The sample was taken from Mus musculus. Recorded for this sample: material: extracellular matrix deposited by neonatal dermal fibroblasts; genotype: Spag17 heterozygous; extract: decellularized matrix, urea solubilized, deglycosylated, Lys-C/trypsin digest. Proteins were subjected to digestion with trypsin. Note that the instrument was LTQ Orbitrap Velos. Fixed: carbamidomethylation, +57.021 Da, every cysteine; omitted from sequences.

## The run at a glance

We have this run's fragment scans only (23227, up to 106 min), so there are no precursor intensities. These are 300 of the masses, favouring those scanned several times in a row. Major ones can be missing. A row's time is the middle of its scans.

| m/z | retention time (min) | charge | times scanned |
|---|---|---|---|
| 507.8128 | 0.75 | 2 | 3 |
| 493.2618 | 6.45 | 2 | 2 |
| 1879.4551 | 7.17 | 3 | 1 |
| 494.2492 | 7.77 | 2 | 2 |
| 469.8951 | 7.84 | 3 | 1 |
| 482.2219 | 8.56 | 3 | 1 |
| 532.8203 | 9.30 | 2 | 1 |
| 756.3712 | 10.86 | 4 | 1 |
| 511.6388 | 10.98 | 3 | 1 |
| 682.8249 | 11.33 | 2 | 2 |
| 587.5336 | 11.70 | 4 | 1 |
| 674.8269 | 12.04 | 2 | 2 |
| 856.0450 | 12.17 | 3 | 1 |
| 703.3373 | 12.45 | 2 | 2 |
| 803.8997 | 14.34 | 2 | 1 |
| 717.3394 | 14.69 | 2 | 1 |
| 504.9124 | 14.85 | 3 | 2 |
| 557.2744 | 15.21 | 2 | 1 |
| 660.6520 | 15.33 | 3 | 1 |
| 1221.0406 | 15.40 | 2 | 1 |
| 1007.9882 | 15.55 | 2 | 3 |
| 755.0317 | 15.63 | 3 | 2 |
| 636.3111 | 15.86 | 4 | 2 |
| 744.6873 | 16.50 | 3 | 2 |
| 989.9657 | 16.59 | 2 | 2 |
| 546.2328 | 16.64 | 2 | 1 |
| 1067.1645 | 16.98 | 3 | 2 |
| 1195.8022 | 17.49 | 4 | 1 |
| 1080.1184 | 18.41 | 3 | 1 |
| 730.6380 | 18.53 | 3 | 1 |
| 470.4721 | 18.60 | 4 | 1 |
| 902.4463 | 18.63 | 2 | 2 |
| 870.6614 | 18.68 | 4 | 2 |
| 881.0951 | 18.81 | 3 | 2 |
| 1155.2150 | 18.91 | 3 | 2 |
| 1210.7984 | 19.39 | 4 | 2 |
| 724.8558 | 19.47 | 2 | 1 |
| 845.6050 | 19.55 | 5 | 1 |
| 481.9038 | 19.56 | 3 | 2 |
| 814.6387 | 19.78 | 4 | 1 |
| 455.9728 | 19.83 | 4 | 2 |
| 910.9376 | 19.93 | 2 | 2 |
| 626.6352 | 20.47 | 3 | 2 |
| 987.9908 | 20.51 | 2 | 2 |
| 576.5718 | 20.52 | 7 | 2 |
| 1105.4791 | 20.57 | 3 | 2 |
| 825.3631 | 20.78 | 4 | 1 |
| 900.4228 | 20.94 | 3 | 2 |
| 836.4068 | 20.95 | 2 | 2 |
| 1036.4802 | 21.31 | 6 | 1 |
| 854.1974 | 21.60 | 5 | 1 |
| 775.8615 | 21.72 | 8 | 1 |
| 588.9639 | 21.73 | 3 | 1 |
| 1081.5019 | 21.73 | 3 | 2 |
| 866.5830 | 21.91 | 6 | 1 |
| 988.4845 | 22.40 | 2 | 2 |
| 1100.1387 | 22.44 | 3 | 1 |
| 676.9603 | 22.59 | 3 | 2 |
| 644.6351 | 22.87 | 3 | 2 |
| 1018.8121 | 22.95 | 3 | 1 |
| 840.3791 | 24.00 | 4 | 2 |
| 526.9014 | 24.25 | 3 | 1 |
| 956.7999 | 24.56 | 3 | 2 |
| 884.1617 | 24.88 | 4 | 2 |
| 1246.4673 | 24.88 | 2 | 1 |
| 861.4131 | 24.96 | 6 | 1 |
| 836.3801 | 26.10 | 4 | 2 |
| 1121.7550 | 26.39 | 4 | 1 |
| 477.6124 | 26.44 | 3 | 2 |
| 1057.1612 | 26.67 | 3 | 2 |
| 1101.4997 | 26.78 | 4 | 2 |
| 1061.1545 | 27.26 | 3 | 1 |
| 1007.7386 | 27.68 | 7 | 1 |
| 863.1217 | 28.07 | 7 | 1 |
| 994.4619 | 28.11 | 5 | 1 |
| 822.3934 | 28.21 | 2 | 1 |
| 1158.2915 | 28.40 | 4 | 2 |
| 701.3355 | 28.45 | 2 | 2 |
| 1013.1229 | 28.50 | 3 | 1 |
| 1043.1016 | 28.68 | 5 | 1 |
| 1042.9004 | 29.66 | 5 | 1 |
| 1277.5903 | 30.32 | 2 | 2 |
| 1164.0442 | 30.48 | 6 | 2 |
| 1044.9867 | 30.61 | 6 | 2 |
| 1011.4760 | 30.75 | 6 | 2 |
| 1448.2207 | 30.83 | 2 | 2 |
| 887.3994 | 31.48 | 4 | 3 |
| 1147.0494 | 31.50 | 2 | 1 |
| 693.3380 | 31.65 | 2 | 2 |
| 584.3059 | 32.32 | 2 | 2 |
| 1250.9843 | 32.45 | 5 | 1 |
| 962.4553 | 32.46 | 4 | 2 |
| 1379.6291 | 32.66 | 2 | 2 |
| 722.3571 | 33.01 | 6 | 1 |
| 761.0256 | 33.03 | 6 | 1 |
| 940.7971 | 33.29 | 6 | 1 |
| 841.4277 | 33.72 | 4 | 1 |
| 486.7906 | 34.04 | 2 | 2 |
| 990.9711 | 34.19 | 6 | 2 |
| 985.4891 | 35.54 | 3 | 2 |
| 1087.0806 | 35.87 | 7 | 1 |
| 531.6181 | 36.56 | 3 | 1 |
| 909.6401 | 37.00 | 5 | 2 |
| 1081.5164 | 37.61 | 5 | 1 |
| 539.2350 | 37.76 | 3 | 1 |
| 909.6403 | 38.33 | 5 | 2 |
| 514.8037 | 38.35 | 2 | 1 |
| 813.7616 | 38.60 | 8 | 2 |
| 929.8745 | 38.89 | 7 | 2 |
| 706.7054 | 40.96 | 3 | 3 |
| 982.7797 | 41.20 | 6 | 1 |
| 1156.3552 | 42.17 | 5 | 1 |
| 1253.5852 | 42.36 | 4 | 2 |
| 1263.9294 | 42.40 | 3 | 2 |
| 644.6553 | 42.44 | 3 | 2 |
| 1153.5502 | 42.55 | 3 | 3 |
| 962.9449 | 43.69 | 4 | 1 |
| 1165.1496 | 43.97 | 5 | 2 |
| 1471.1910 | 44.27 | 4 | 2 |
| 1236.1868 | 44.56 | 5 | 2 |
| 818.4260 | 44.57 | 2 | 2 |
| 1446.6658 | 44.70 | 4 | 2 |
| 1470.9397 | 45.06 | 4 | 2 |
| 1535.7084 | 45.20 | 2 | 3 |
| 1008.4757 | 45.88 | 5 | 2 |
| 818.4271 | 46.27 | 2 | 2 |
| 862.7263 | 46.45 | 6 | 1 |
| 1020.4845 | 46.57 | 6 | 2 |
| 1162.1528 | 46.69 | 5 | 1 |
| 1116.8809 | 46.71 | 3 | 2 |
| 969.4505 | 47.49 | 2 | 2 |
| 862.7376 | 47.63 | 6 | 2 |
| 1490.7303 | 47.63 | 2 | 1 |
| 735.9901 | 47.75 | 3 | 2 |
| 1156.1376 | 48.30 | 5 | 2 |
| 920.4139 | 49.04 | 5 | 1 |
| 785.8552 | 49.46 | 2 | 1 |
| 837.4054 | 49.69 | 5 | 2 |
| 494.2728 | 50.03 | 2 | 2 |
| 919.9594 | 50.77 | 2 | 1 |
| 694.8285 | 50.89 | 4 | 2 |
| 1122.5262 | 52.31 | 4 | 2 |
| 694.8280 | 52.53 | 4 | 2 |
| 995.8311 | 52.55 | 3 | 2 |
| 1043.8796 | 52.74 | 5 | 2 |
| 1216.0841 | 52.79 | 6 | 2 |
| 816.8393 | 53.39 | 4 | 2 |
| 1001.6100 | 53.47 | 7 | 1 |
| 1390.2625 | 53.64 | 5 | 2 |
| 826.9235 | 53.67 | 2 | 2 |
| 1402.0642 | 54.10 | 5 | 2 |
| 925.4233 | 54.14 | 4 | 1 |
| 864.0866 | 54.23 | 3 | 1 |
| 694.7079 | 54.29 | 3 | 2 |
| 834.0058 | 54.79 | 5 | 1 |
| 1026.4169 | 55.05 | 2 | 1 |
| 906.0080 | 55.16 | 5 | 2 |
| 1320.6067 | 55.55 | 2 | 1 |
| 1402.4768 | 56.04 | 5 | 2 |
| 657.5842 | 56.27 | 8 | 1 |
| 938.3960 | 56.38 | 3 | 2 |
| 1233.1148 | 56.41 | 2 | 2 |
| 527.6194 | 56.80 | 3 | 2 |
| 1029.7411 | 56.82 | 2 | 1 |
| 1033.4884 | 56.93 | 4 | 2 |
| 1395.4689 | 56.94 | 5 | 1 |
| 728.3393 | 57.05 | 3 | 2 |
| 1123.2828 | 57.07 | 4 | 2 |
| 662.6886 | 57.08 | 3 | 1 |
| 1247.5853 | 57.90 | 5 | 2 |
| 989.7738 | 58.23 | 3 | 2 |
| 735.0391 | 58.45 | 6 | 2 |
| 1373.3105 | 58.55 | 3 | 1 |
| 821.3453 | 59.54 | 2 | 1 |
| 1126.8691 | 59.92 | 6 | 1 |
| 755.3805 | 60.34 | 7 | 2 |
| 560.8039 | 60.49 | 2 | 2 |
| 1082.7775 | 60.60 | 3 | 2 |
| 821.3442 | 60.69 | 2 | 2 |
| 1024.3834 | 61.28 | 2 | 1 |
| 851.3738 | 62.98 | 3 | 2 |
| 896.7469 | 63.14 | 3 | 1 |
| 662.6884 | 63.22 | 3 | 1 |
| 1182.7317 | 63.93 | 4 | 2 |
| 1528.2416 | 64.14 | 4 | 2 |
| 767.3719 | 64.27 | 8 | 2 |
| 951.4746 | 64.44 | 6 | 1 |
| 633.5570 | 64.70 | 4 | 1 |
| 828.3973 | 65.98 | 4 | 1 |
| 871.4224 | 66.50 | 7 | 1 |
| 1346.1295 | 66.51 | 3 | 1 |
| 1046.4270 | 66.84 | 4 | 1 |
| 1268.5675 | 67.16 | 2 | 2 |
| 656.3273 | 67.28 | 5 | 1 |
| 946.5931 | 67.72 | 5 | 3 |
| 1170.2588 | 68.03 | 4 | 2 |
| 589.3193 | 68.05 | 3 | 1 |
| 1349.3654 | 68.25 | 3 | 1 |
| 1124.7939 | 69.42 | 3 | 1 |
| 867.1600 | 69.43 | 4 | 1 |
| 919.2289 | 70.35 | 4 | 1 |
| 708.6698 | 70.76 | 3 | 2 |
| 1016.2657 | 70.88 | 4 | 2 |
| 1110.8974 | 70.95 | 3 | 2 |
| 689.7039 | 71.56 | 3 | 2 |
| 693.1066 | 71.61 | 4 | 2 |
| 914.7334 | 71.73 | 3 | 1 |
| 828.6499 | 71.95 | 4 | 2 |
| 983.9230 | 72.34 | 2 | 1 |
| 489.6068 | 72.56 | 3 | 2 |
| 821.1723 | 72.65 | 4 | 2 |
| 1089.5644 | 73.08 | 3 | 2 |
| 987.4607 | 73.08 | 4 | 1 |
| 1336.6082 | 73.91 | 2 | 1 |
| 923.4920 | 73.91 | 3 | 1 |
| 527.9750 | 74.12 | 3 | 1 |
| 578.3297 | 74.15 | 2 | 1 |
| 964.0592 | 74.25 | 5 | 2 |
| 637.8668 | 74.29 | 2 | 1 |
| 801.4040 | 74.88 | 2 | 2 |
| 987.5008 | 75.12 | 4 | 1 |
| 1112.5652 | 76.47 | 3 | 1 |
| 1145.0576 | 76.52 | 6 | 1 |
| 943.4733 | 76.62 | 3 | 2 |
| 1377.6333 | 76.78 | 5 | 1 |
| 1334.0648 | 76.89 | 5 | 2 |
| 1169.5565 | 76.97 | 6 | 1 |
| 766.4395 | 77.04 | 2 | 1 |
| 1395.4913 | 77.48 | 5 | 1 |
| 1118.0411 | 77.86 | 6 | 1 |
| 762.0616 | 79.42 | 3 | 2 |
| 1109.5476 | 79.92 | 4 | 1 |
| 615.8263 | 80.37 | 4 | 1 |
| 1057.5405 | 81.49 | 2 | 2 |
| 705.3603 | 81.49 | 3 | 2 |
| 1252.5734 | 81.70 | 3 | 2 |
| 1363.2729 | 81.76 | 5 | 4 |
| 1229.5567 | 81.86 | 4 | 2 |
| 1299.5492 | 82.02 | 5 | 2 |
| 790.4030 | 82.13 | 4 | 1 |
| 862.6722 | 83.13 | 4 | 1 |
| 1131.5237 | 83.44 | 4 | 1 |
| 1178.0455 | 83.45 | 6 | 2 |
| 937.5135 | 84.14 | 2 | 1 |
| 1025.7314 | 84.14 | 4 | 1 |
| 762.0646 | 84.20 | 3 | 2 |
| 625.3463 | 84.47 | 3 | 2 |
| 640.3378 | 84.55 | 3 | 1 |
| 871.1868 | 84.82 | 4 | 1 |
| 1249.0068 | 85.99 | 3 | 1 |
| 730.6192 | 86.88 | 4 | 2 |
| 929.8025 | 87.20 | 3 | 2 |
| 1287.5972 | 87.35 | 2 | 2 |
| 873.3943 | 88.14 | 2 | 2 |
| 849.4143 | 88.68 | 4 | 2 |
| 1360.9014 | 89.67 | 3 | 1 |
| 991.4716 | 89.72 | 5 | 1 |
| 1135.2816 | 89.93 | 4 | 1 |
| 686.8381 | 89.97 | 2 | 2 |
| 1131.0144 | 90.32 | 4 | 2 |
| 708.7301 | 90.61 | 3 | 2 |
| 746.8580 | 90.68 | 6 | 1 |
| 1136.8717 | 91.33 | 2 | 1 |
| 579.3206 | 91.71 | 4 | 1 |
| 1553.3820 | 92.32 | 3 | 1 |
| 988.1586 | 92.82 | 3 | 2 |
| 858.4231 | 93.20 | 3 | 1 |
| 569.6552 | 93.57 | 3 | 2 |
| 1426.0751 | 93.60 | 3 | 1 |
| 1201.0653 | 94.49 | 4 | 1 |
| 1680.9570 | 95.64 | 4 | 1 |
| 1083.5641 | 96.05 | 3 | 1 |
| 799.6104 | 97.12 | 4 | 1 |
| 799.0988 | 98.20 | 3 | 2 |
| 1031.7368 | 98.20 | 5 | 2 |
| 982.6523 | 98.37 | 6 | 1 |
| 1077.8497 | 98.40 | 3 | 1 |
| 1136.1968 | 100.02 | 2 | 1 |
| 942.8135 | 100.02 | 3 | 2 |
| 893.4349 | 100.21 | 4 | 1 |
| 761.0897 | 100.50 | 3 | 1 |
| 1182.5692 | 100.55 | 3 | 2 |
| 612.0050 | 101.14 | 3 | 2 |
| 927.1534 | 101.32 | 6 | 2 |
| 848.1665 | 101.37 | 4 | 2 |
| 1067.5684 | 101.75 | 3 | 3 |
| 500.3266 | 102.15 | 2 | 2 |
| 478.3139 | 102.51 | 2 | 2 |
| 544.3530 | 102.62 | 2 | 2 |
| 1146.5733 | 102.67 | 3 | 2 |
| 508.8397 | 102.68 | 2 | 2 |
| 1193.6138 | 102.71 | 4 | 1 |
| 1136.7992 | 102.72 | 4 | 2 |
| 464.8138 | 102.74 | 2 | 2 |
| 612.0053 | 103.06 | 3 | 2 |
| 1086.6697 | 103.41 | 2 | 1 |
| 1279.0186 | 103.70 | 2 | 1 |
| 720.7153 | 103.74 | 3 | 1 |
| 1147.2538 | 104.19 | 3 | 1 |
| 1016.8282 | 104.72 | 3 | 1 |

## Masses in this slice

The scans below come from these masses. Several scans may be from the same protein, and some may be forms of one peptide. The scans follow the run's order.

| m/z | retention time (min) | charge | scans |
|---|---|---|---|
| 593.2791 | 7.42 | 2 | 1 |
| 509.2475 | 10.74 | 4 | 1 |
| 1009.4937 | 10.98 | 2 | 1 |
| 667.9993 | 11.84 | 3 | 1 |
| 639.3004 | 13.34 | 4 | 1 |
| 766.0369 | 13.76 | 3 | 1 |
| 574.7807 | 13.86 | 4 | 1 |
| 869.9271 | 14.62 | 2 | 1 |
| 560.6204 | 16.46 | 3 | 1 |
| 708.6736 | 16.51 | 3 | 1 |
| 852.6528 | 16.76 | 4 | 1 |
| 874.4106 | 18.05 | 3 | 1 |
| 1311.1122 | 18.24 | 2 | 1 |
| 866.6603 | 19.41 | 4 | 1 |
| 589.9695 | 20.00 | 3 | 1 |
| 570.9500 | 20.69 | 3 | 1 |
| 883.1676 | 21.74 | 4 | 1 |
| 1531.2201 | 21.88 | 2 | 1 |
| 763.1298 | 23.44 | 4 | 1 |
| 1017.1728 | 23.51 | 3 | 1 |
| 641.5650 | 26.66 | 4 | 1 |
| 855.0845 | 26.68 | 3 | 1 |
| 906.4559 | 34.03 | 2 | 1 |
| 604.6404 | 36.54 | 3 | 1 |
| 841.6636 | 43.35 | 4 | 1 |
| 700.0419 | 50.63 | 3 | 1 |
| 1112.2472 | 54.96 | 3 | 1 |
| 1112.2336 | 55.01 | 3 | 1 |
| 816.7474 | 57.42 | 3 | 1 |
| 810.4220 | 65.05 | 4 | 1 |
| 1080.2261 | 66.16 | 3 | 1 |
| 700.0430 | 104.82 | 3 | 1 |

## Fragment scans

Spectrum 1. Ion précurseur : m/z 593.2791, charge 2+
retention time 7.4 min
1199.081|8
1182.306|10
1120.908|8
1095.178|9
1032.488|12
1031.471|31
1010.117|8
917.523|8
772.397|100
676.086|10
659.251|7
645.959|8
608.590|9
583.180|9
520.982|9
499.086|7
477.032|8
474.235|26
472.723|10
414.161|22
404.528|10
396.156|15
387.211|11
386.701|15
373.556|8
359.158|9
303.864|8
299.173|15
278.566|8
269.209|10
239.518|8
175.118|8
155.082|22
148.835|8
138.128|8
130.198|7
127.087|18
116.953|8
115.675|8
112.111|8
Assigned peaks: 127.087 is a(2); 155.082 is b(2); 175.118 is y(1); 299.173 is P(+15.99)GK internal; 386.701 is y(7)^2+; 396.156 is b(5)-H2O; 414.161 is b(5); 472.723 is y(9)^2+; 474.235 is y(4); 772.397 is y(7); 1031.471 is y(10)
Assignment: GPSGDP(+15.99)GKP(+15.99)GER [40%] or something else [60%]
Source protein: Collagen alpha-2(I) chain (Col1a2, Q01149), if the peptide is right

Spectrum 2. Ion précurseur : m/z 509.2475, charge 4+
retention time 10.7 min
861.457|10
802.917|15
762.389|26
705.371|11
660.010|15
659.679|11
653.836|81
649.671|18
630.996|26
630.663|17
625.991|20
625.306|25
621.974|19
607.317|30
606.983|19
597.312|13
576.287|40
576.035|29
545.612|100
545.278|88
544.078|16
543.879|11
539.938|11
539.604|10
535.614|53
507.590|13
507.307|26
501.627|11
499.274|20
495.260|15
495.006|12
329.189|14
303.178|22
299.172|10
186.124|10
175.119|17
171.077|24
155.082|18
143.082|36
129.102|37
Assigned peaks: 143.082 is a(2); 171.077 is b(2); 175.119 is y(1); 299.172 is P(+15.99)GK internal; 303.178 is y(3); 329.189 is y(7)^2+; 535.614 is y(16)^3+; 597.312 is y(12)^2+; 621.974 is y(19)^3+; 653.836 is y(13)^2+; 802.917 is y(16)^2+
Assignment: GP(+15.99)SGDP(+15.99)GKP(+15.99)GERGHP(+15.99)GLAGAR [35%] or something else [65%]
Source protein: Collagen alpha-2(I) chain (Col1a2, Q01149), if the peptide is right

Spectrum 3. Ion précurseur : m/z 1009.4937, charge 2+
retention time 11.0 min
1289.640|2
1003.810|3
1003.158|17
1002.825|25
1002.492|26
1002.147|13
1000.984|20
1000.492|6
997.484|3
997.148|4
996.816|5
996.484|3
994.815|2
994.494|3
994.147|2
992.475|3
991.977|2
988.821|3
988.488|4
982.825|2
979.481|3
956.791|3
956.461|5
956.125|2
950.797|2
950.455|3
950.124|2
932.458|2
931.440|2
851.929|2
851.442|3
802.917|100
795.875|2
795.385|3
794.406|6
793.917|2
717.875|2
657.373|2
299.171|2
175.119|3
Assigned peaks: 175.119 is y(1); 299.171 is P(+15.99)GK internal; 657.373 is y(7); 717.875 is y(14)^2+; 793.917 is y(16)-H2O^2+; 794.406 is y(16)-NH3^2+; 802.917 is y(16)^2+; 851.442 is y(9); 851.929 is y(17)-NH3^2+; 932.458 is y(19)^2+; 1000.492 is parent-H2O^2+; 1000.984 is parent-NH3^2+; 1289.640 is y(13)-NH3
Assignment: GPSGDP(+15.99)GKP(+15.99)GERGHP(+15.99)GLAGAR [40%] or something else [60%]
Source protein: Collagen alpha-2(I) chain (Col1a2, Q01149), if the peptide is right

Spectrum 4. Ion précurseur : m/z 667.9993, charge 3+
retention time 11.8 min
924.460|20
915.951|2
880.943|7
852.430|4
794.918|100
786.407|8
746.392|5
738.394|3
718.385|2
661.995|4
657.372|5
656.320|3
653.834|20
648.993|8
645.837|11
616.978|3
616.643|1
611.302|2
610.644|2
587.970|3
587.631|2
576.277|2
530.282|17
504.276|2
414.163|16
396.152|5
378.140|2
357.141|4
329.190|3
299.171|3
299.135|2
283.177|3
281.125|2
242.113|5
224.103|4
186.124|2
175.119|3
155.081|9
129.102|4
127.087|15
Assigned peaks: 127.087 is a(2); 155.081 is b(2); 175.119 is y(1); 186.124 is GK internal; 224.103 is b(3)-H2O; 242.113 is b(3); 281.125 is b(4)-H2O; 283.177 is PGK internal; 299.135 is b(4); 299.171 is GKP(+15.99) internal; 329.190 is y(7)^2+; 357.141 is PSGD internal; 396.152 is b(5)-H2O; 414.163 is b(5); 504.276 is y(10)^2+; 576.277 is b(12)^2+; 587.631 is y(18)^3+; 587.970 is y(18)^3+ M+1; 616.643 is y(19)^3+; 616.978 is y(19)^3+ M+1; 648.993 is y(20)^3+; 653.834 is y(13)^2+; 657.372 is y(7); 661.995 is parent-H2O^3+; 746.392 is y(15)^2+; 786.407 is y(16)-NH3^2+; 794.918 is y(16)^2+; 852.430 is y(17)^2+; 880.943 is y(18)^2+; 915.951 is y(19)-NH3^2+; 924.460 is y(19)^2+
Assignment: GPSGDPGKP(+15.99)GERGHP(+15.99)GLAGAR [55%] or GPSGDP(+15.99)GKPGERGHP(+15.99)GLAGAR [15%] or something else [30%]
Localization is not certain.
Source protein: Collagen alpha-2(I) chain (Col1a2, Q01149), if the peptide is right

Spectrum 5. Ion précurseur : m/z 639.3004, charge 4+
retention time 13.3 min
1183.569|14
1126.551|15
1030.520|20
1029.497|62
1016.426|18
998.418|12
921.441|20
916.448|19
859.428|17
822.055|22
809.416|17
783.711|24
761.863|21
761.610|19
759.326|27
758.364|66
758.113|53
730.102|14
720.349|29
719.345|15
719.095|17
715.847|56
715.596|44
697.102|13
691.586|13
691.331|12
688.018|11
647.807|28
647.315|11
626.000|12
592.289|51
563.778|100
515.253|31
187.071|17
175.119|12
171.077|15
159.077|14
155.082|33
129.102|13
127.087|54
Assigned peaks: 127.087 is GP-CO internal; 155.082 is GP internal; 159.077 is a(2); 171.077 is P(+15.99)G internal; 175.119 is y(1); 187.071 is b(2); 515.253 is y(10)^2+; 563.778 is y(11)^2+; 592.289 is y(12)^2+; 647.315 is y(13)-H2O^2+; 647.807 is y(13)-NH3^2+; 720.349 is y(15)^2+; 759.326 is b(8); 859.428 is y(8); 916.448 is y(9); 998.418 is b(11)-H2O; 1016.426 is b(11); 1029.497 is y(10); 1126.551 is y(11); 1183.569 is y(12)
Assignment: GESGNKGEP(+15.99)GSVGAQGPP(+15.99)GPSGEEGKR [40%] or something else [60%]
Source protein: Collagen alpha-2(I) chain (Col1a2, Q01149), if the peptide is right

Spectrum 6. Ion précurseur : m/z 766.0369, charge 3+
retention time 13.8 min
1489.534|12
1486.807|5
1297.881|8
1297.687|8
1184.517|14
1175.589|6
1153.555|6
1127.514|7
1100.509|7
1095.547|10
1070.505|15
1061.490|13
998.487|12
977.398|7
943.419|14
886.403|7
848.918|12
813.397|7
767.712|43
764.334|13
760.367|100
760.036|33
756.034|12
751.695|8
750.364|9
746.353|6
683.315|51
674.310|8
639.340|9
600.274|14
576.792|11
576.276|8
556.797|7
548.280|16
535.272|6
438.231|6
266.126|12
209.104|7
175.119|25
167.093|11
Assigned peaks: 175.119 is y(1); 548.280 is y(11)-NH3^2+; 556.797 is y(11)^2+; 576.276 is y(6); 576.792 is y(12)-NH3^2+; 600.274 is b(6); 760.036 is parent-H2O^3+; 760.367 is parent-NH3^3+; 813.397 is y(18)^2+; 848.918 is y(19)^2+; 886.403 is b(10); 943.419 is b(11); 998.487 is y(22)^2+; 1061.490 is b(24)^2+; 1070.505 is y(24)^2+; 1095.547 is y(11)-NH3; 1127.514 is b(13); 1184.517 is b(14)
Assignment: RGSP(+15.99)GEAGSAGP(+15.99)AGPP(+15.99)GLRGSP(+15.99)GSR [35%] or something else [65%]
Source protein: Collagen alpha-2(I) chain (Col1a2, Q01149), if the peptide is right

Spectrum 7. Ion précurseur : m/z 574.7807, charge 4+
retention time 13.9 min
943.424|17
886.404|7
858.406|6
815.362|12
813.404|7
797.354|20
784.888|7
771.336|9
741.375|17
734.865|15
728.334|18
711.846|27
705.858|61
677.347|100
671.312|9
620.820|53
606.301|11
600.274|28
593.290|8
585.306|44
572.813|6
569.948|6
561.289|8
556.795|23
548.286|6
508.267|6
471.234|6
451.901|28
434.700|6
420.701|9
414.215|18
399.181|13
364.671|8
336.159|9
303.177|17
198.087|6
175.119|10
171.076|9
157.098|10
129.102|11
Assigned peaks: 171.076 is P(+15.99)G internal; 175.119 is y(1); 336.159 is b(7)^2+; 364.671 is b(8)^2+; 399.181 is b(9)-H2O^2+; 414.215 is b(4); 434.700 is b(10)-H2O^2+; 451.901 is y(14)^3+; 471.234 is b(5); 508.267 is y(10)^2+; 548.286 is y(11)-NH3^2+; 556.795 is y(11)^2+; 585.306 is y(12)^2+; 593.290 is b(20)^3+; 600.274 is b(6); 620.820 is y(13)^2+; 671.312 is b(7); 677.347 is y(14)^2+; 705.858 is y(15)^2+; 728.334 is b(8); 741.375 is y(16)^2+; 784.888 is y(17)^2+; 797.354 is b(9)-H2O; 813.404 is y(18)^2+; 815.362 is b(9); 858.406 is a(10); 886.404 is b(10); 943.424 is b(11)
Assignment: RGSP(+15.99)GEAGSAGP(+15.99)AGPP(+15.99)GLRGSP(+15.99)GSR [70%] or something else [30%]
Source protein: Collagen alpha-2(I) chain (Col1a2, Q01149), if the peptide is right

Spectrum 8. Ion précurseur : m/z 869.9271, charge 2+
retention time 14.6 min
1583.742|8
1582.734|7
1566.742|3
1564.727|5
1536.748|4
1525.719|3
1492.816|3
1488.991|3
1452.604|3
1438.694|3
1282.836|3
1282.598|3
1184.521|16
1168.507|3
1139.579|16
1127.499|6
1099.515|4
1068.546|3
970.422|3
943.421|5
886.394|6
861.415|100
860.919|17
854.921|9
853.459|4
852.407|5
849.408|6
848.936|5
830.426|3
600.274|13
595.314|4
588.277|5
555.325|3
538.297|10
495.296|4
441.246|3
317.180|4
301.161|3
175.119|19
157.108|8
Assigned peaks: 157.108 is y(1)-H2O; 175.119 is y(1); 301.161 is b(3); 441.246 is y(4)-NH3; 538.297 is y(5)-NH3; 555.325 is y(5); 595.314 is y(6)-NH3; 600.274 is b(6); 853.459 is y(9); 860.919 is parent-H2O^2+; 861.415 is parent-NH3^2+; 886.394 is b(10); 943.421 is b(11); 1068.546 is y(12); 1099.515 is a(13); 1127.499 is b(13); 1139.579 is y(13); 1184.521 is b(14); 1438.694 is y(16); 1525.719 is y(17); 1564.727 is b(18); 1582.734 is y(18); 1583.742 is y(18) M+1
Assignment: RGSP(+15.99)GEAGSAGP(+15.99)AGPP(+15.99)GLR [75%] or something else [25%]
Source protein: Collagen alpha-2(I) chain (Col1a2, Q01149), if the peptide is right

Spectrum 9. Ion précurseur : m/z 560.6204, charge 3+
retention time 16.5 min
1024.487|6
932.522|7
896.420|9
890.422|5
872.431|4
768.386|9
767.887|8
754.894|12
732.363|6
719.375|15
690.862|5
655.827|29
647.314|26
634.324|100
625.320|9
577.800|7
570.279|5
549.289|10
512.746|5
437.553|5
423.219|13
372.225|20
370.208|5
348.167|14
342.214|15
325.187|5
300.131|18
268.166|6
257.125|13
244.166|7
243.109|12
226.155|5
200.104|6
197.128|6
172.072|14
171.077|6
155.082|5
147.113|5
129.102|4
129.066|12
Assigned peaks: no ion series assigned
Assignment: none found

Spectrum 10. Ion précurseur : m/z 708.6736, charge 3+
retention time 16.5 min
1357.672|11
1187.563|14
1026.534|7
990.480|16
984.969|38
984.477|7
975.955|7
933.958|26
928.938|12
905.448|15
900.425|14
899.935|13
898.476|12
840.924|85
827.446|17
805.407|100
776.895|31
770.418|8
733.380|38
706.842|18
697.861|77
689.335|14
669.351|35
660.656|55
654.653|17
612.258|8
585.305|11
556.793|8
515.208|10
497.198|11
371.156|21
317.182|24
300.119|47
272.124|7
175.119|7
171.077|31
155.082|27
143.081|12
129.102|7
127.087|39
Assigned peaks: 127.087 is GP-CO internal; 143.081 is P(+15.99)G-CO internal; 155.082 is GP internal; 171.077 is P(+15.99)G internal; 175.119 is y(1); 300.119 is P(+15.99)GE internal; 371.156 is P(+15.99)GEA internal; 497.198 is b(6)-H2O; 515.208 is b(6); 556.793 is y(11)^2+; 585.305 is y(12)^2+; 660.656 is y(22)^3+; 669.351 is y(14)^2+; 697.861 is y(15)^2+; 733.380 is y(16)^2+; 776.895 is y(17)^2+; 805.407 is y(18)^2+; 827.446 is y(8)-H2O; 840.924 is y(19)^2+; 905.448 is y(20)^2+; 933.958 is y(21)^2+; 990.480 is y(22)^2+
Assignment: GSP(+15.99)GEAGSAGPAGPP(+15.99)GLRGSP(+15.99)GSR [65%] or something else [35%]
Source protein: Collagen alpha-2(I) chain (Col1a2, Q01149), if the peptide is right

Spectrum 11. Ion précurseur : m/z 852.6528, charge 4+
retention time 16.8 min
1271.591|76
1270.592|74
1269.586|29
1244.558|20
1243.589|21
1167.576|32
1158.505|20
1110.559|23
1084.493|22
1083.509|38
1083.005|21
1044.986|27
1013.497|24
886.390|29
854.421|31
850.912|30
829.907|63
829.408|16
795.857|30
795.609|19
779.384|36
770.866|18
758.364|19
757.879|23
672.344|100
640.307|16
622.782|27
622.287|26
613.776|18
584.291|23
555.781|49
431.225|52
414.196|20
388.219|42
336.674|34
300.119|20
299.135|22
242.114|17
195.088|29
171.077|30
Assigned peaks: 195.088 is b(2); 242.114 is P(+15.99)GA internal; 299.135 is GQP(+15.99) internal; 300.119 is GEP(+15.99) internal; 336.674 is y(7)^2+; 613.776 is y(13)-NH3^2+; 622.287 is y(13)^2+; 672.344 is y(7); 1083.005 is b(23)^2+; 1083.509 is b(23)^2+ M+1; 1084.493 is b(11); 1243.589 is y(13)
Assignment: GHSGM(+15.99)DGLKGQP(+15.99)GAQGVKGEP(+15.99)GAP(+15.99)GENGTP(+15.99)GQAGAR [30%] or something else [70%]
Source protein: Collagen alpha-2(I) chain (Col1a2, Q01149), if the peptide is right

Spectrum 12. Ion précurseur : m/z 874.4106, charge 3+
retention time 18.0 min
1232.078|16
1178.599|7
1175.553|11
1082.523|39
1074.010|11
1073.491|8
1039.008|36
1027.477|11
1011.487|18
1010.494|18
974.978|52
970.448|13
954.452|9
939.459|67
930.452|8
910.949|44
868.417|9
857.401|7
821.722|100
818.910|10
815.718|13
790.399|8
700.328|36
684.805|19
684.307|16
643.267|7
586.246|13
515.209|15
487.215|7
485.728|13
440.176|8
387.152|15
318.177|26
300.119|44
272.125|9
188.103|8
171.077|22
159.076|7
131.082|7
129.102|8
Assigned peaks: 129.102 is y(1)-H2O; 131.082 is y(2)^2+; 159.076 is b(2); 171.077 is P(+15.99)G internal; 272.125 is b(3); 300.119 is P(+15.99)GE internal; 318.177 is y(3); 387.152 is P(+15.99)GES internal; 440.176 is b(5)-H2O; 515.209 is P(+15.99)GESGA internal; 700.328 is y(7); 790.399 is y(17)^2+; 818.910 is y(18)^2+; 821.722 is y(28)^3+; 910.949 is y(20)^2+; 930.452 is y(21)-H2O^2+; 939.459 is y(21)^2+; 974.978 is y(22)^2+; 1010.494 is y(23)^2+; 1039.008 is y(24)^2+; 1074.010 is y(25)-NH3^2+; 1082.523 is y(25)^2+; 1175.553 is y(27)^2+; 1232.078 is y(28)^2+
Assignment: GTP(+15.99)GESGAAGPSGPIGSRGPSGAP(+15.99)GPDGNK [35%] or something else [65%]
Source protein: Collagen alpha-2(I) chain (Col1a2, Q01149), if the peptide is right

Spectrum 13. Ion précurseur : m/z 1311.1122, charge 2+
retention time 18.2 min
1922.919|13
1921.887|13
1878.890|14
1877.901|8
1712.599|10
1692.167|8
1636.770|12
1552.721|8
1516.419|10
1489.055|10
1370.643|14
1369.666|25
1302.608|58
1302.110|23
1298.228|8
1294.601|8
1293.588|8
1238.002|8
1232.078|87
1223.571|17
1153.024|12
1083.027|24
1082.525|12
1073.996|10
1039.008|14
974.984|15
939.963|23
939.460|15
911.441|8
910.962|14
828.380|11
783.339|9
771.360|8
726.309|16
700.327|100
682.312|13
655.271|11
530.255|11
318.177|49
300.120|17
Assigned peaks: 300.120 is P(+15.99)GE internal; 318.177 is y(3); 530.255 is y(5); 655.271 is b(8)-H2O; 682.312 is y(7)-H2O; 700.327 is y(7); 726.309 is b(9)-H2O; 771.360 is y(8); 783.339 is b(10)-H2O; 828.380 is y(9); 910.962 is y(20)^2+; 939.460 is y(21)^2+; 939.963 is y(21)^2+ M+1; 974.984 is y(22)^2+; 1039.008 is y(24)^2+; 1073.996 is y(25)-NH3^2+; 1082.525 is y(25)^2+; 1083.027 is y(25)^2+ M+1; 1223.571 is y(28)-NH3^2+; 1232.078 is y(28)^2+; 1294.601 is y(14)-H2O; 1302.110 is parent-H2O^2+; 1302.608 is parent-NH3^2+; 1369.666 is y(15); 1552.721 is b(18); 1877.901 is y(21); 1878.890 is y(21) M+1; 1921.887 is b(23)
Assignment: GTP(+15.99)GESGAAGPSGPIGSRGPSGAP(+15.99)GPDGNK [40%] or something else [60%]
Source protein: Collagen alpha-2(I) chain (Col1a2, Q01149), if the peptide is right

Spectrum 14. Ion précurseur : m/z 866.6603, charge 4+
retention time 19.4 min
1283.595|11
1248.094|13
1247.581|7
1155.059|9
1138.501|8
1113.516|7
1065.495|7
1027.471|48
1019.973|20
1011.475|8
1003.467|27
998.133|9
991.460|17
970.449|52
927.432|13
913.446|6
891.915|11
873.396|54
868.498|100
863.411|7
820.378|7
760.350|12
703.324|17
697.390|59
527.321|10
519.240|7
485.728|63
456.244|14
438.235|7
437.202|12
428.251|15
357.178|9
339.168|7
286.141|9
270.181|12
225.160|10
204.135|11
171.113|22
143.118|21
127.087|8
Assigned peaks: 143.118 is a(2); 171.113 is b(2); 204.135 is y(2); 270.181 is b(3); 286.141 is VGE internal; 339.168 is P(+15.99)GPA internal; 357.178 is P(+15.99)GSV internal; 428.251 is a(5); 437.202 is y(9)^2+; 438.235 is b(5)-H2O; 456.244 is b(5); 485.728 is y(10)^2+; 519.240 is y(5); 703.324 is y(7); 760.350 is y(8); 820.378 is y(18)^2+; 873.396 is y(9); 970.449 is y(10); 1003.467 is y(33)^3+; 1027.471 is y(11); 1065.495 is y(35)^3+; 1138.501 is y(12)-NH3; 1155.059 is b(26)^2+; 1247.581 is b(28)^2+; 1283.595 is y(14)
Assignment: GLVGEP(+15.99)GPAGSKGESGNKGEP(+15.99)GSVGAQGPP(+15.99)GPSGEEGK [30%] or something else [70%]
Source protein: Collagen alpha-2(I) chain (Col1a2, Q01149), if the peptide is right

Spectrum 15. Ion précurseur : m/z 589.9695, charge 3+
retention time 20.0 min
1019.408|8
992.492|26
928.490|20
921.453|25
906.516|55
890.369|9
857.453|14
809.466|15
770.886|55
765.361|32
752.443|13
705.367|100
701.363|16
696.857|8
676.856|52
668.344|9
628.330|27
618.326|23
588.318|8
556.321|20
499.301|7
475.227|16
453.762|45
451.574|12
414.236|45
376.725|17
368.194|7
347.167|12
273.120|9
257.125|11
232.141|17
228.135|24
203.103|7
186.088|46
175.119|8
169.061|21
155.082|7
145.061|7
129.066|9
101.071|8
Assigned peaks: 101.071 is a(2); 129.066 is b(2); 175.119 is y(1); 228.135 is b(3); 628.330 is y(13)^2+; 668.344 is y(14)-NH3^2+; 676.856 is y(14)^2+; 696.857 is y(15)-NH3^2+; 705.367 is y(15)^2+; 770.886 is y(16)^2+
Assignment: AGVMGPP(+15.99)GNRGSTGPAGIR [30%] or something else [70%]
Source protein: Collagen alpha-2(I) chain (Col1a2, Q01149), if the peptide is right

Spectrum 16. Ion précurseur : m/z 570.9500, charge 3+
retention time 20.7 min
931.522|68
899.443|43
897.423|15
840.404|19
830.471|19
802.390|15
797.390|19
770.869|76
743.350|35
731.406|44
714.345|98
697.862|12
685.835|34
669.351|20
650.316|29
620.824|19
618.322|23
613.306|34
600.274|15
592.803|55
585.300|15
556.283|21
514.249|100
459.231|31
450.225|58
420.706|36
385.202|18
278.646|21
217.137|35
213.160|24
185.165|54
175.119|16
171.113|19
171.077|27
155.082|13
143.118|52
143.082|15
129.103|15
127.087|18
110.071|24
Assigned peaks: 143.118 is a(2); 171.113 is b(2); 175.119 is y(1); 278.646 is y(5)^2+; 459.231 is y(4); 514.249 is y(16)^3+; 556.283 is y(5); 592.803 is y(12)^2+; 613.306 is y(6); 650.316 is y(13)^2+; 685.835 is y(14)^2+; 714.345 is y(15)^2+; 770.869 is y(16)^2+
Assignment: GLP(+15.99)GADGRAGVMGPP(+15.99)GNR [75%] or something else [25%]
Source protein: Collagen alpha-2(I) chain (Col1a2, Q01149), if the peptide is right

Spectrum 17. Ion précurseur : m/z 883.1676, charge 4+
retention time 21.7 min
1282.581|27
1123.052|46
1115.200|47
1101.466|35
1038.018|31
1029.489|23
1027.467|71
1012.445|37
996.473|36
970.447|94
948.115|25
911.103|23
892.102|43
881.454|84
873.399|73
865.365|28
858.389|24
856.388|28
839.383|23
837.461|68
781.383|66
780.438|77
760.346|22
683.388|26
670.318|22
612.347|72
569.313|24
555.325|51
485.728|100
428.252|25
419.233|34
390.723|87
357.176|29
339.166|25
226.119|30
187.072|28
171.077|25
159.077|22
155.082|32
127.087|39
Assigned peaks: 159.077 is a(2); 187.072 is b(2); 226.119 is AGP internal; 339.166 is AGPP(+15.99) internal; 357.176 is P(+15.99)GSV internal; 390.723 is y(8)^2+; 419.233 is y(9)^2+; 555.325 is y(5); 612.347 is y(6); 683.388 is y(7); 780.438 is y(8); 837.461 is y(9); 856.388 is b(10); 892.102 is y(29)^3+; 911.103 is y(30)^3+; 996.473 is y(33)^3+; 1029.489 is y(34)^3+; 1115.200 is y(37)^3+
Assignment: GEP(+15.99)GSVGAQGPP(+15.99)GPSGEEGKRGSP(+15.99)GEAGSAGPAGPP(+15.99)GLR [30%] or something else [70%]
Source protein: Collagen alpha-2(I) chain (Col1a2, Q01149), if the peptide is right

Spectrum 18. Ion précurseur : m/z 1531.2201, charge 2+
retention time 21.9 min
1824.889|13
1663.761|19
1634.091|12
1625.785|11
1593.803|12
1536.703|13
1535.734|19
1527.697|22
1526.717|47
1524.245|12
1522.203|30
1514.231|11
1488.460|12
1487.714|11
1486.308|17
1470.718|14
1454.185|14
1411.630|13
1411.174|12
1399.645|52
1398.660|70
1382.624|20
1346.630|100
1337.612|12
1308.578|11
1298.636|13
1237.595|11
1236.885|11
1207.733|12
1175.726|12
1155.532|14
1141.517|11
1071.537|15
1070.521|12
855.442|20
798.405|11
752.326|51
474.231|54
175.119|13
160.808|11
Assigned peaks: 175.119 is y(1); 474.231 is y(4); 752.326 is b(9); 798.405 is y(8); 855.442 is y(9); 1070.521 is y(12); 1308.578 is b(15); 1337.612 is y(31)-H2O^2+; 1346.630 is y(31)^2+; 1398.660 is y(16); 1454.185 is y(34)^2+; 1522.203 is parent-H2O^2+; 1526.717 is y(18); 1625.785 is y(19); 1663.761 is b(20); 1824.889 is y(22)
Assignment: GPSGAP(+15.99)GPDGNKGEAGAVGAP(+15.99)GSAGASGPGGLP(+15.99)GER [35%] or something else [65%]
Source protein: Collagen alpha-2(I) chain (Col1a2, Q01149), if the peptide is right

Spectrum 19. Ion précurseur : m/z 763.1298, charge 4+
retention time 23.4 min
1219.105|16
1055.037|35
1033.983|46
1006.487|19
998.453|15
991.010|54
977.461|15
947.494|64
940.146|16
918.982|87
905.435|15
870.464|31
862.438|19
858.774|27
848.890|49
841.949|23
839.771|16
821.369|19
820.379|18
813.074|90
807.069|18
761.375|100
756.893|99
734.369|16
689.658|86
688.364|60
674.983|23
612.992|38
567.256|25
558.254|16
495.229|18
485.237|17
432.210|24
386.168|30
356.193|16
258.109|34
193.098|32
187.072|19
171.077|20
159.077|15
Assigned peaks: 159.077 is a(2); 171.077 is P(+15.99)G internal; 187.072 is b(2); 258.109 is b(3); 356.193 is P(+15.99)GGK internal; 386.168 is b(5); 485.237 is b(6); 612.992 is y(20)^3+; 688.364 is y(7); 756.893 is y(16)^2+; 813.074 is y(28)^3+; 841.949 is y(18)^2+; 870.464 is y(19)^2+; 918.982 is y(20)^2+; 947.494 is y(21)^2+; 991.010 is y(22)^2+; 998.453 is b(13); 1055.037 is y(24)^2+; 1219.105 is y(28)^2+
Assignment: GEAGAVGAP(+15.99)GSAGASGPGGLP(+15.99)GERGAAGIP(+15.99)GGKGEK [35%] or something else [65%]
Source protein: Collagen alpha-2(I) chain (Col1a2, Q01149), if the peptide is right

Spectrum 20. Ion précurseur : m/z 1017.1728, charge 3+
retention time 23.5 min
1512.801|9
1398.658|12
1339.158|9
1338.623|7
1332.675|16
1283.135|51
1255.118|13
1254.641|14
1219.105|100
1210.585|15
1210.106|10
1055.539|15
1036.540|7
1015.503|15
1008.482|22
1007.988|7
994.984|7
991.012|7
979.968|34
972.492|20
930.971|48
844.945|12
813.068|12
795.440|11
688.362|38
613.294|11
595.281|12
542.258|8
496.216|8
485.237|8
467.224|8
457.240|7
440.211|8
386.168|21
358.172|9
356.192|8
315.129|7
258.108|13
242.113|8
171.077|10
Assigned peaks: 171.077 is P(+15.99)G internal; 242.113 is GAP(+15.99) internal; 258.108 is b(3); 315.129 is b(4); 356.192 is P(+15.99)GGK internal; 358.172 is a(5); 386.168 is b(5); 457.240 is a(6); 467.224 is b(6)-H2O; 485.237 is b(6); 542.258 is b(7); 595.281 is b(8)-H2O; 613.294 is b(8); 688.362 is y(7); 991.012 is y(22)^2+; 1210.106 is y(28)-H2O^2+; 1210.585 is y(28)-NH3^2+; 1219.105 is y(28)^2+; 1254.641 is y(29)^2+; 1283.135 is y(30)^2+; 1332.675 is y(31)^2+; 1512.801 is y(16)
Assignment: GEAGAVGAP(+15.99)GSAGASGPGGLP(+15.99)GERGAAGIP(+15.99)GGKGEK [25%] or GEAGAVGAP(+15.99)GSAGASGP(+15.99)GGLPGERGAAGIP(+15.99)GGKGEK [10%] or something else [65%]
Localization is not certain.
Source protein: Collagen alpha-2(I) chain (Col1a2, Q01149), if the peptide is right

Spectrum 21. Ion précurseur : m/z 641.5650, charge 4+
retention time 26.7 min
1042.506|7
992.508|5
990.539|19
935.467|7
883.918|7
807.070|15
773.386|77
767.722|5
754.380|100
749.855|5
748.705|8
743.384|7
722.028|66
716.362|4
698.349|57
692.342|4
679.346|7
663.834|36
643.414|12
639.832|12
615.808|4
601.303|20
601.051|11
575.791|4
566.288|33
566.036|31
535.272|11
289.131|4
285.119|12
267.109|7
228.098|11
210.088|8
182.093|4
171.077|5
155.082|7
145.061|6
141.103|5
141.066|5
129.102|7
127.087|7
Assigned peaks: 127.087 is GP-CO internal; 145.061 is b(2); 155.082 is GP internal; 171.077 is P(+15.99)G internal; 228.098 is b(3)-H2O; 285.119 is b(4)-H2O; 663.834 is y(13)^2+; 679.346 is y(20)^3+; 698.349 is y(21)^3+; 722.028 is y(22)^3+; 743.384 is y(7); 749.855 is y(15)^2+; 754.380 is y(23)^3+; 773.386 is y(24)^3+; 807.070 is y(25)^3+; 883.918 is y(18)^2+; 1042.506 is y(10)
Assignment: GSTGPAGIRGPNGDAGRP(+15.99)GEP(+15.99)GLMGPR [30%] or something else [70%]
Source protein: Collagen alpha-2(I) chain (Col1a2, Q01149), if the peptide is right

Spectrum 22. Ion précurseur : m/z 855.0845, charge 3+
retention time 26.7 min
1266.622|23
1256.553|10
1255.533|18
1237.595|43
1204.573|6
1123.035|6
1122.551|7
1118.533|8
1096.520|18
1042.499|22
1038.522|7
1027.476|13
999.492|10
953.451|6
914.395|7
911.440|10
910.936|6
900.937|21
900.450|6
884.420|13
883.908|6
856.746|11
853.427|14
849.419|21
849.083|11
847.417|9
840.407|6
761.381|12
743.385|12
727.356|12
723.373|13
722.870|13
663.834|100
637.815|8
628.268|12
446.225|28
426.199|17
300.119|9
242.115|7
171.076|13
Assigned peaks: 171.076 is P(+15.99)G internal; 300.119 is P(+15.99)GE internal; 663.834 is y(13)^2+; 743.385 is y(7); 761.381 is b(17)^2+; 849.083 is parent-H2O^3+; 849.419 is parent-NH3^3+; 883.908 is y(18)^2+; 910.936 is b(20)^2+; 911.440 is y(9)-H2O; 953.451 is y(19)-NH3^2+; 1042.499 is y(10); 1237.595 is b(14)
Assignment: GSTGPAGIRGPNGDAGRP(+15.99)GEP(+15.99)GLMGPR [35%] or something else [65%]
Source protein: Collagen alpha-2(I) chain (Col1a2, Q01149), if the peptide is right

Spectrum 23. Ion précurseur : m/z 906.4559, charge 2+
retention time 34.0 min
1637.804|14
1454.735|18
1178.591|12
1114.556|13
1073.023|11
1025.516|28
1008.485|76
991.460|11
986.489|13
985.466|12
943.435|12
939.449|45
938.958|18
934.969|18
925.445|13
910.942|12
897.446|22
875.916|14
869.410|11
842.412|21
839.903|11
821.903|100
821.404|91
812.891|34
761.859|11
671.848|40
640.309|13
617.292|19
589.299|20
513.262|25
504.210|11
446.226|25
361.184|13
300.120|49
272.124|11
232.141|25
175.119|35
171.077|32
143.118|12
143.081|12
Assigned peaks: 143.081 is P(+15.99)G-CO internal; 143.118 is a(2); 171.077 is P(+15.99)G internal; 175.119 is y(1); 300.120 is P(+15.99)GE internal; 361.184 is y(3); 504.210 is P(+15.99)GEFG internal; 513.262 is y(10)^2+; 589.299 is a(6); 617.292 is b(6); 671.848 is y(13)^2+; 812.891 is y(16)-NH3^2+; 821.404 is y(16)^2+; 821.903 is y(16)^2+ M+1; 897.446 is parent-H2O^2+; 1008.485 is y(10)-NH3; 1025.516 is y(10); 1178.591 is y(12)-NH3; 1637.804 is b(17)
Assignment: GLP(+15.99)GEFGLP(+15.99)GPAGP(+15.99)RGER [20%] or GLP(+15.99)GEFGLP(+15.99)GP(+15.99)AGPRGER [20%] or something else [60%]
Localization is not certain.
Source protein: Collagen alpha-2(I) chain (Col1a2, Q01149), if the peptide is right

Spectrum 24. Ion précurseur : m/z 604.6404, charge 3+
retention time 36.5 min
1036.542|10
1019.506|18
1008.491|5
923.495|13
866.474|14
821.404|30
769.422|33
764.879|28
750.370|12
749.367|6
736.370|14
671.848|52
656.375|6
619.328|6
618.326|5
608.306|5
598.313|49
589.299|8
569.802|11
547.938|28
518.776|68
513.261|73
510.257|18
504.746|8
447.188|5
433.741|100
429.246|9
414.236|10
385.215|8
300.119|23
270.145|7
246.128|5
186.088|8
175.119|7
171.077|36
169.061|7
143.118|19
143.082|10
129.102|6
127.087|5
Assigned peaks: 143.118 is a(2); 175.119 is y(1); 300.119 is P(+15.99)GE internal; 447.188 is P(+15.99)GEF internal; 504.746 is y(10)-NH3^2+; 510.257 is y(15)^3+; 513.261 is y(10)^2+; 547.938 is y(16)^3+; 569.802 is y(11)^2+; 598.313 is y(12)^2+; 671.848 is y(13)^2+; 736.370 is y(14)^2+; 764.879 is y(15)^2+; 821.404 is y(16)^2+; 1008.491 is y(10)-NH3
Assignment: GLP(+15.99)GEFGLP(+15.99)GP(+15.99)AGPRGER [20%] or GLP(+15.99)GEFGLP(+15.99)GPAGP(+15.99)RGER [20%] or something else [60%]
Localization is not certain.
Source protein: Collagen alpha-2(I) chain (Col1a2, Q01149), if the peptide is right

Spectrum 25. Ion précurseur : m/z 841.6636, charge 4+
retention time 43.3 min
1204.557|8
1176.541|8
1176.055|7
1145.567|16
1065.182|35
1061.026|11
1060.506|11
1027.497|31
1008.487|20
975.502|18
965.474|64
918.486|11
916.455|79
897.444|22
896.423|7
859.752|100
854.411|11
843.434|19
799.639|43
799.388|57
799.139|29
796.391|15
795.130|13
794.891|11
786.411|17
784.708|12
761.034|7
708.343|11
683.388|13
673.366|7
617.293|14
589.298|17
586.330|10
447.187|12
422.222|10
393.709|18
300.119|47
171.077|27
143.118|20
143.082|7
Assigned peaks: 143.082 is AA internal; 143.118 is a(2); 171.077 is P(+15.99)G internal; 300.119 is P(+15.99)GE internal; 393.709 is y(8)^2+; 422.222 is y(9)^2+; 447.187 is P(+15.99)GEF internal; 586.330 is y(6); 589.298 is a(6); 617.293 is b(6); 673.366 is y(7); 786.411 is y(8); 799.139 is y(34)^4+; 799.388 is y(34)^4+ M+1; 799.639 is y(34)^4+ M+2; 843.434 is y(9); 859.752 is y(28)^3+; 897.444 is y(29)^3+; 916.455 is y(30)^3+; 965.474 is y(31)^3+; 1008.487 is y(32)^3+; 1027.497 is y(33)^3+; 1065.182 is y(34)^3+
Assignment: GLP(+15.99)GEFGLP(+15.99)GPAGPRGERGTP(+15.99)GESGAAGP(+15.99)SGPIGSR [25%] or something else [75%]
Source protein: Collagen alpha-2(I) chain (Col1a2, Q01149), if the peptide is right

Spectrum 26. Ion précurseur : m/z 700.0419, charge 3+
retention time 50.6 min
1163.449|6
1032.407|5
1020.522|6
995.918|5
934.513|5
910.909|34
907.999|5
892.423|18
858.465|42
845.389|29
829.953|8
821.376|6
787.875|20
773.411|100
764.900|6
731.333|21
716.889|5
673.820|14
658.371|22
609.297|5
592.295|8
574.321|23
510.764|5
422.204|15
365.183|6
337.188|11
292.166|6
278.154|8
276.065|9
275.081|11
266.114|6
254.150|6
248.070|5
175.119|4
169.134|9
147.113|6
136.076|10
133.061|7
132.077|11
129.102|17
Assigned peaks: 175.119 is y(1); 254.150 is GPV internal; 266.114 is b(3)-H2O; 365.183 is b(4)-H2O; 422.204 is b(5)-H2O; 574.321 is y(12)^2+; 716.889 is y(15)^2+; 764.900 is y(16)-NH3^2+; 773.411 is y(16)^2+; 829.953 is y(17)^2+; 858.465 is y(18)^2+; 907.999 is y(19)^2+; 934.513 is y(10)
Assignment: EGPVGLP(+15.99)GIDGRP(+15.99)GPIGPAGPR [30%] or something else [70%]
Source protein: Collagen alpha-2(I) chain (Col1a2, Q01149), if the peptide is right

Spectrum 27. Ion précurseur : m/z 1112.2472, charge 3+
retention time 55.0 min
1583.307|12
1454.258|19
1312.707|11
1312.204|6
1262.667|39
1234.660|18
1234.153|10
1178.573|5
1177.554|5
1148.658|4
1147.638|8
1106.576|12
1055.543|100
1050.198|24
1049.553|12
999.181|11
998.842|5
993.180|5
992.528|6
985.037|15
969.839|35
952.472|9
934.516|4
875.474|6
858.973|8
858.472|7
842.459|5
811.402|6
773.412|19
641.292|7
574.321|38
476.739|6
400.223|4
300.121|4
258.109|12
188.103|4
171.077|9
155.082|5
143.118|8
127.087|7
Assigned peaks: 143.118 is a(2); 258.109 is P(+15.99)GS internal; 400.223 is y(4); 574.321 is y(12)^2+; 773.412 is y(16)^2+; 811.402 is b(9); 858.472 is y(18)^2+; 858.973 is y(18)^2+ M+1; 934.516 is y(10); 985.037 is y(21)^2+; 1049.553 is y(22)^2+; 1055.543 is y(34)^3+; 1106.576 is parent-NH3^3+; 1147.638 is y(12); 1234.153 is y(26)^2+; 1234.660 is y(26)^2+ M+1; 1262.667 is y(13); 1312.204 is y(28)^2+; 1312.707 is y(28)^2+ M+1; 1454.258 is y(31)^2+
Assignment: GLP(+15.99)GSP(+15.99)GNVGPSGKEGPVGLP(+15.99)GIDGRP(+15.99)GPIGPAGPR [35%] or something else [65%]
Source protein: Collagen alpha-2(I) chain (Col1a2, Q01149), if the peptide is right

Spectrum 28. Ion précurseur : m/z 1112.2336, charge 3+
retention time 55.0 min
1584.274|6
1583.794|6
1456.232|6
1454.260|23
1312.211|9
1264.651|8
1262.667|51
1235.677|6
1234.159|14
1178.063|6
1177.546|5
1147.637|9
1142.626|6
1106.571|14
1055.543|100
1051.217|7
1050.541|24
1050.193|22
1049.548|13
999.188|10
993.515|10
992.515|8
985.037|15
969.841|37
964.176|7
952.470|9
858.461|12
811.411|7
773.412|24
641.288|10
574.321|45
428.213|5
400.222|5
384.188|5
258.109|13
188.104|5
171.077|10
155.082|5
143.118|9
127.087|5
Assigned peaks: 127.087 is GP-CO internal; 143.118 is a(2); 155.082 is GP internal; 171.077 is P(+15.99)G internal; 258.109 is P(+15.99)GS internal; 384.188 is P(+15.99)GNV internal; 400.222 is a(5); 428.213 is b(5); 574.321 is y(12)^2+; 773.412 is y(16)^2+; 858.461 is y(18)^2+; 985.037 is y(21)^2+; 1049.548 is y(22)^2+; 1055.543 is y(34)^3+; 1106.571 is parent-NH3^3+; 1147.637 is y(12); 1234.159 is y(26)^2+; 1262.667 is y(13); 1312.211 is y(28)^2+; 1454.260 is y(31)^2+
Assignment: GLP(+15.99)GSP(+15.99)GNVGPSGKEGPVGLP(+15.99)GIDGRP(+15.99)GPIGPAGPR [30%] or something else [70%]
Source protein: Collagen alpha-2(I) chain (Col1a2, Q01149), if the peptide is right

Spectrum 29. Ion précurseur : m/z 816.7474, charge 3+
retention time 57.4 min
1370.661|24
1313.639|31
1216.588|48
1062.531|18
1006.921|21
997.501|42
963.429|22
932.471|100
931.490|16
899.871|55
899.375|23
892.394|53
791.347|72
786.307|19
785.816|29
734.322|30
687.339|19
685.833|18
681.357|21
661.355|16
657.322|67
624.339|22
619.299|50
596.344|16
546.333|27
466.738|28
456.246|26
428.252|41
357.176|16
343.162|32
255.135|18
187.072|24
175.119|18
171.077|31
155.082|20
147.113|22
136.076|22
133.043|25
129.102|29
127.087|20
Assigned peaks: 129.102 is y(1)-H2O; 147.113 is y(1); 187.072 is b(2); 343.162 is b(4); 428.252 is a(5); 456.246 is b(5); 546.333 is y(6); 931.490 is y(10)
Assignment: GEVGLP(+15.99)GLSGPVGPP(+15.99)GNP(+15.99)GTNGLTGAK [30%] or something else [70%]
Source protein: Collagen alpha-2(I) chain (Col1a2, Q01149), if the peptide is right

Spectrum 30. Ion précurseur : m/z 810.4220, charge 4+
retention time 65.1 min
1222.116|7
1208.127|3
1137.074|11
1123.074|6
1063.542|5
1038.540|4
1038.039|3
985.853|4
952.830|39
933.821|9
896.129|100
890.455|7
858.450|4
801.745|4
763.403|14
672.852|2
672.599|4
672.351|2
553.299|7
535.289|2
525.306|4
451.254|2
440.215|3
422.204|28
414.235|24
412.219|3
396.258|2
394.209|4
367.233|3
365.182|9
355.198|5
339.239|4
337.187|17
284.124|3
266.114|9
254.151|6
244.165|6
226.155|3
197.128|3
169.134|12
Assigned peaks: no ion series assigned
Assignment: not identified

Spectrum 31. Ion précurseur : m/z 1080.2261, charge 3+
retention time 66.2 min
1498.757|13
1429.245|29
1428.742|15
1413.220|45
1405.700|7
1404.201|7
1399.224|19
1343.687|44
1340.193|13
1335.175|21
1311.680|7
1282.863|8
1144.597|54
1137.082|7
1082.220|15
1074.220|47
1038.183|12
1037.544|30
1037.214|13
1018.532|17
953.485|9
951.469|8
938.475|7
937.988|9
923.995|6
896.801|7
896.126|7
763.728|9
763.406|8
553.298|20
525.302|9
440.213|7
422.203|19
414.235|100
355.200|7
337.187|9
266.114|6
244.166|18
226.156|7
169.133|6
Assigned peaks: 226.156 is y(2)-H2O; 244.166 is y(2); 266.114 is b(3)-H2O; 414.235 is y(4); 422.203 is b(5)-H2O; 440.213 is b(5); 525.302 is a(6); 553.298 is b(6); 951.469 is b(10); 953.485 is b(21)-H2O^2+; 1037.214 is y(33)^3+; 1037.544 is y(33)^3+ M+1; 1074.220 is parent-H2O^3+; 1144.597 is y(24)^2+; 1335.175 is y(28)-NH3^2+; 1343.687 is y(28)^2+; 1413.220 is b(30)^2+; 1428.742 is y(30)^2+; 1429.245 is y(30)^2+ M+1
Assignment: EGPVGLP(+15.99)GIDGRP(+15.99)GPIGPAGPRGEAGNIGFP(+15.99)GPK [35%] or something else [65%]
Source protein: Collagen alpha-2(I) chain (Col1a2, Q01149), if the peptide is right

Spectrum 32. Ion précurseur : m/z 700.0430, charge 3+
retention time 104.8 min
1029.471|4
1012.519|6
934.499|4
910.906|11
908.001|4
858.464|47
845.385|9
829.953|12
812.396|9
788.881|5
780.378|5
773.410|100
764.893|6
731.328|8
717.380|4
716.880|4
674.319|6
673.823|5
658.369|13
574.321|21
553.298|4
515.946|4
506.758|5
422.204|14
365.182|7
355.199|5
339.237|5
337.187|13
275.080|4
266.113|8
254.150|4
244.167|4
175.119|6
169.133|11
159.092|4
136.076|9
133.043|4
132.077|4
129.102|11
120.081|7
Assigned peaks: 175.119 is y(1); 254.150 is GPV internal; 266.113 is b(3)-H2O; 365.182 is b(4)-H2O; 422.204 is b(5)-H2O; 553.298 is b(6); 574.321 is y(12)^2+; 764.893 is y(16)-NH3^2+; 773.410 is y(16)^2+; 829.953 is y(17)^2+; 858.464 is y(18)^2+; 908.001 is y(19)^2+
Assignment: EGPVGLP(+15.99)GIDGRP(+15.99)GPIGPAGPR [30%] or something else [70%]
Source protein: Collagen alpha-2(I) chain (Col1a2, Q01149), if the peptide is right

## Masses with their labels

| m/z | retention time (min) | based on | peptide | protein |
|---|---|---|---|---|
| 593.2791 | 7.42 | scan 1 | GPSGDP(+15.99)GKP(+15.99)GER (only a guess) | Col1a2, if the peptide is right |
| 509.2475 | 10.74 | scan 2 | GP(+15.99)SGDP(+15.99)GKP(+15.99)GERGHP(+15.99)GLAGAR (only a guess) | Col1a2, if the peptide is right |
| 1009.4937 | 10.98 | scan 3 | GPSGDP(+15.99)GKP(+15.99)GERGHP(+15.99)GLAGAR (only a guess) | Col1a2, if the peptide is right |
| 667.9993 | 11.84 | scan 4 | GPSGDPGKP(+15.99)GERGHP(+15.99)GLAGAR (uncertain) | Col1a2, if the peptide is right |
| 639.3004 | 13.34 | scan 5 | GESGNKGEP(+15.99)GSVGAQGPP(+15.99)GPSGEEGKR (only a guess) | Col1a2, if the peptide is right |
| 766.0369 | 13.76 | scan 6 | RGSP(+15.99)GEAGSAGP(+15.99)AGPP(+15.99)GLRGSP(+15.99)GSR (only a guess) | Col1a2, if the peptide is right |
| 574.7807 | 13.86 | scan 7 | RGSP(+15.99)GEAGSAGP(+15.99)AGPP(+15.99)GLRGSP(+15.99)GSR (uncertain) | Col1a2, if the peptide is right |
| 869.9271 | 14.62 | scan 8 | RGSP(+15.99)GEAGSAGP(+15.99)AGPP(+15.99)GLR (uncertain) | Col1a2, if the peptide is right |
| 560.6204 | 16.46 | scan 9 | unassigned | - |
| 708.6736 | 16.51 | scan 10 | GSP(+15.99)GEAGSAGPAGPP(+15.99)GLRGSP(+15.99)GSR (uncertain) | Col1a2, if the peptide is right |
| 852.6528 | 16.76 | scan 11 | GHSGM(+15.99)DGLKGQP(+15.99)GAQGVKGEP(+15.99)GAP(+15.99)GENGTP(+15.99)GQAGAR (only a guess) | Col1a2, if the peptide is right |
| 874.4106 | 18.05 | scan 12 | GTP(+15.99)GESGAAGPSGPIGSRGPSGAP(+15.99)GPDGNK (only a guess) | Col1a2, if the peptide is right |
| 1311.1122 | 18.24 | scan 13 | GTP(+15.99)GESGAAGPSGPIGSRGPSGAP(+15.99)GPDGNK (only a guess) | Col1a2, if the peptide is right |
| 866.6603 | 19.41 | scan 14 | GLVGEP(+15.99)GPAGSKGESGNKGEP(+15.99)GSVGAQGPP(+15.99)GPSGEEGK (only a guess) | Col1a2, if the peptide is right |
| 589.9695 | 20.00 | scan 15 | AGVMGPP(+15.99)GNRGSTGPAGIR (only a guess) | Col1a2, if the peptide is right |
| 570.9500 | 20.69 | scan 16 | GLP(+15.99)GADGRAGVMGPP(+15.99)GNR (uncertain) | Col1a2, if the peptide is right |
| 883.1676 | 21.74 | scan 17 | GEP(+15.99)GSVGAQGPP(+15.99)GPSGEEGKRGSP(+15.99)GEAGSAGPAGPP(+15.99)GLR (only a guess) | Col1a2, if the peptide is right |
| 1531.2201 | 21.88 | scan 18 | GPSGAP(+15.99)GPDGNKGEAGAVGAP(+15.99)GSAGASGPGGLP(+15.99)GER (only a guess) | Col1a2, if the peptide is right |
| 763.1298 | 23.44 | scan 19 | GEAGAVGAP(+15.99)GSAGASGPGGLP(+15.99)GERGAAGIP(+15.99)GGKGEK (only a guess) | Col1a2, if the peptide is right |
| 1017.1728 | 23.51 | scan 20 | GEAGAVGAP(+15.99)GSAGASGPGGLP(+15.99)GERGAAGIP(+15.99)GGKGEK (only a guess) | Col1a2, if the peptide is right |
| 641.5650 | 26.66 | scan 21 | GSTGPAGIRGPNGDAGRP(+15.99)GEP(+15.99)GLMGPR (only a guess) | Col1a2, if the peptide is right |
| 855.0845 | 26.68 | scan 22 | GSTGPAGIRGPNGDAGRP(+15.99)GEP(+15.99)GLMGPR (only a guess) | Col1a2, if the peptide is right |
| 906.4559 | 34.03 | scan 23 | GLP(+15.99)GEFGLP(+15.99)GPAGP(+15.99)RGER (only a guess) | Col1a2, if the peptide is right |
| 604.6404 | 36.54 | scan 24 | GLP(+15.99)GEFGLP(+15.99)GP(+15.99)AGPRGER (only a guess) | Col1a2, if the peptide is right |
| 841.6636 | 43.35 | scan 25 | GLP(+15.99)GEFGLP(+15.99)GPAGPRGERGTP(+15.99)GESGAAGP(+15.99)SGPIGSR (only a guess) | Col1a2, if the peptide is right |
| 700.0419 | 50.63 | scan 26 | EGPVGLP(+15.99)GIDGRP(+15.99)GPIGPAGPR (only a guess) | Col1a2, if the peptide is right |
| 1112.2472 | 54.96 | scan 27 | GLP(+15.99)GSP(+15.99)GNVGPSGKEGPVGLP(+15.99)GIDGRP(+15.99)GPIGPAGPR (only a guess) | Col1a2, if the peptide is right |
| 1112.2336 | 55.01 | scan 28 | GLP(+15.99)GSP(+15.99)GNVGPSGKEGPVGLP(+15.99)GIDGRP(+15.99)GPIGPAGPR (only a guess) | Col1a2, if the peptide is right |
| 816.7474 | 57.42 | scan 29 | GEVGLP(+15.99)GLSGPVGPP(+15.99)GNP(+15.99)GTNGLTGAK (only a guess) | Col1a2, if the peptide is right |
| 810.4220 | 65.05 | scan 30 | unassigned | - |
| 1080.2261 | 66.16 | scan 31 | EGPVGLP(+15.99)GIDGRP(+15.99)GPIGPAGPRGEAGNIGFP(+15.99)GPK (only a guess) | Col1a2, if the peptide is right |
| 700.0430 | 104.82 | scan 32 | EGPVGLP(+15.99)GIDGRP(+15.99)GPIGPAGPR (only a guess) | Col1a2, if the peptide is right |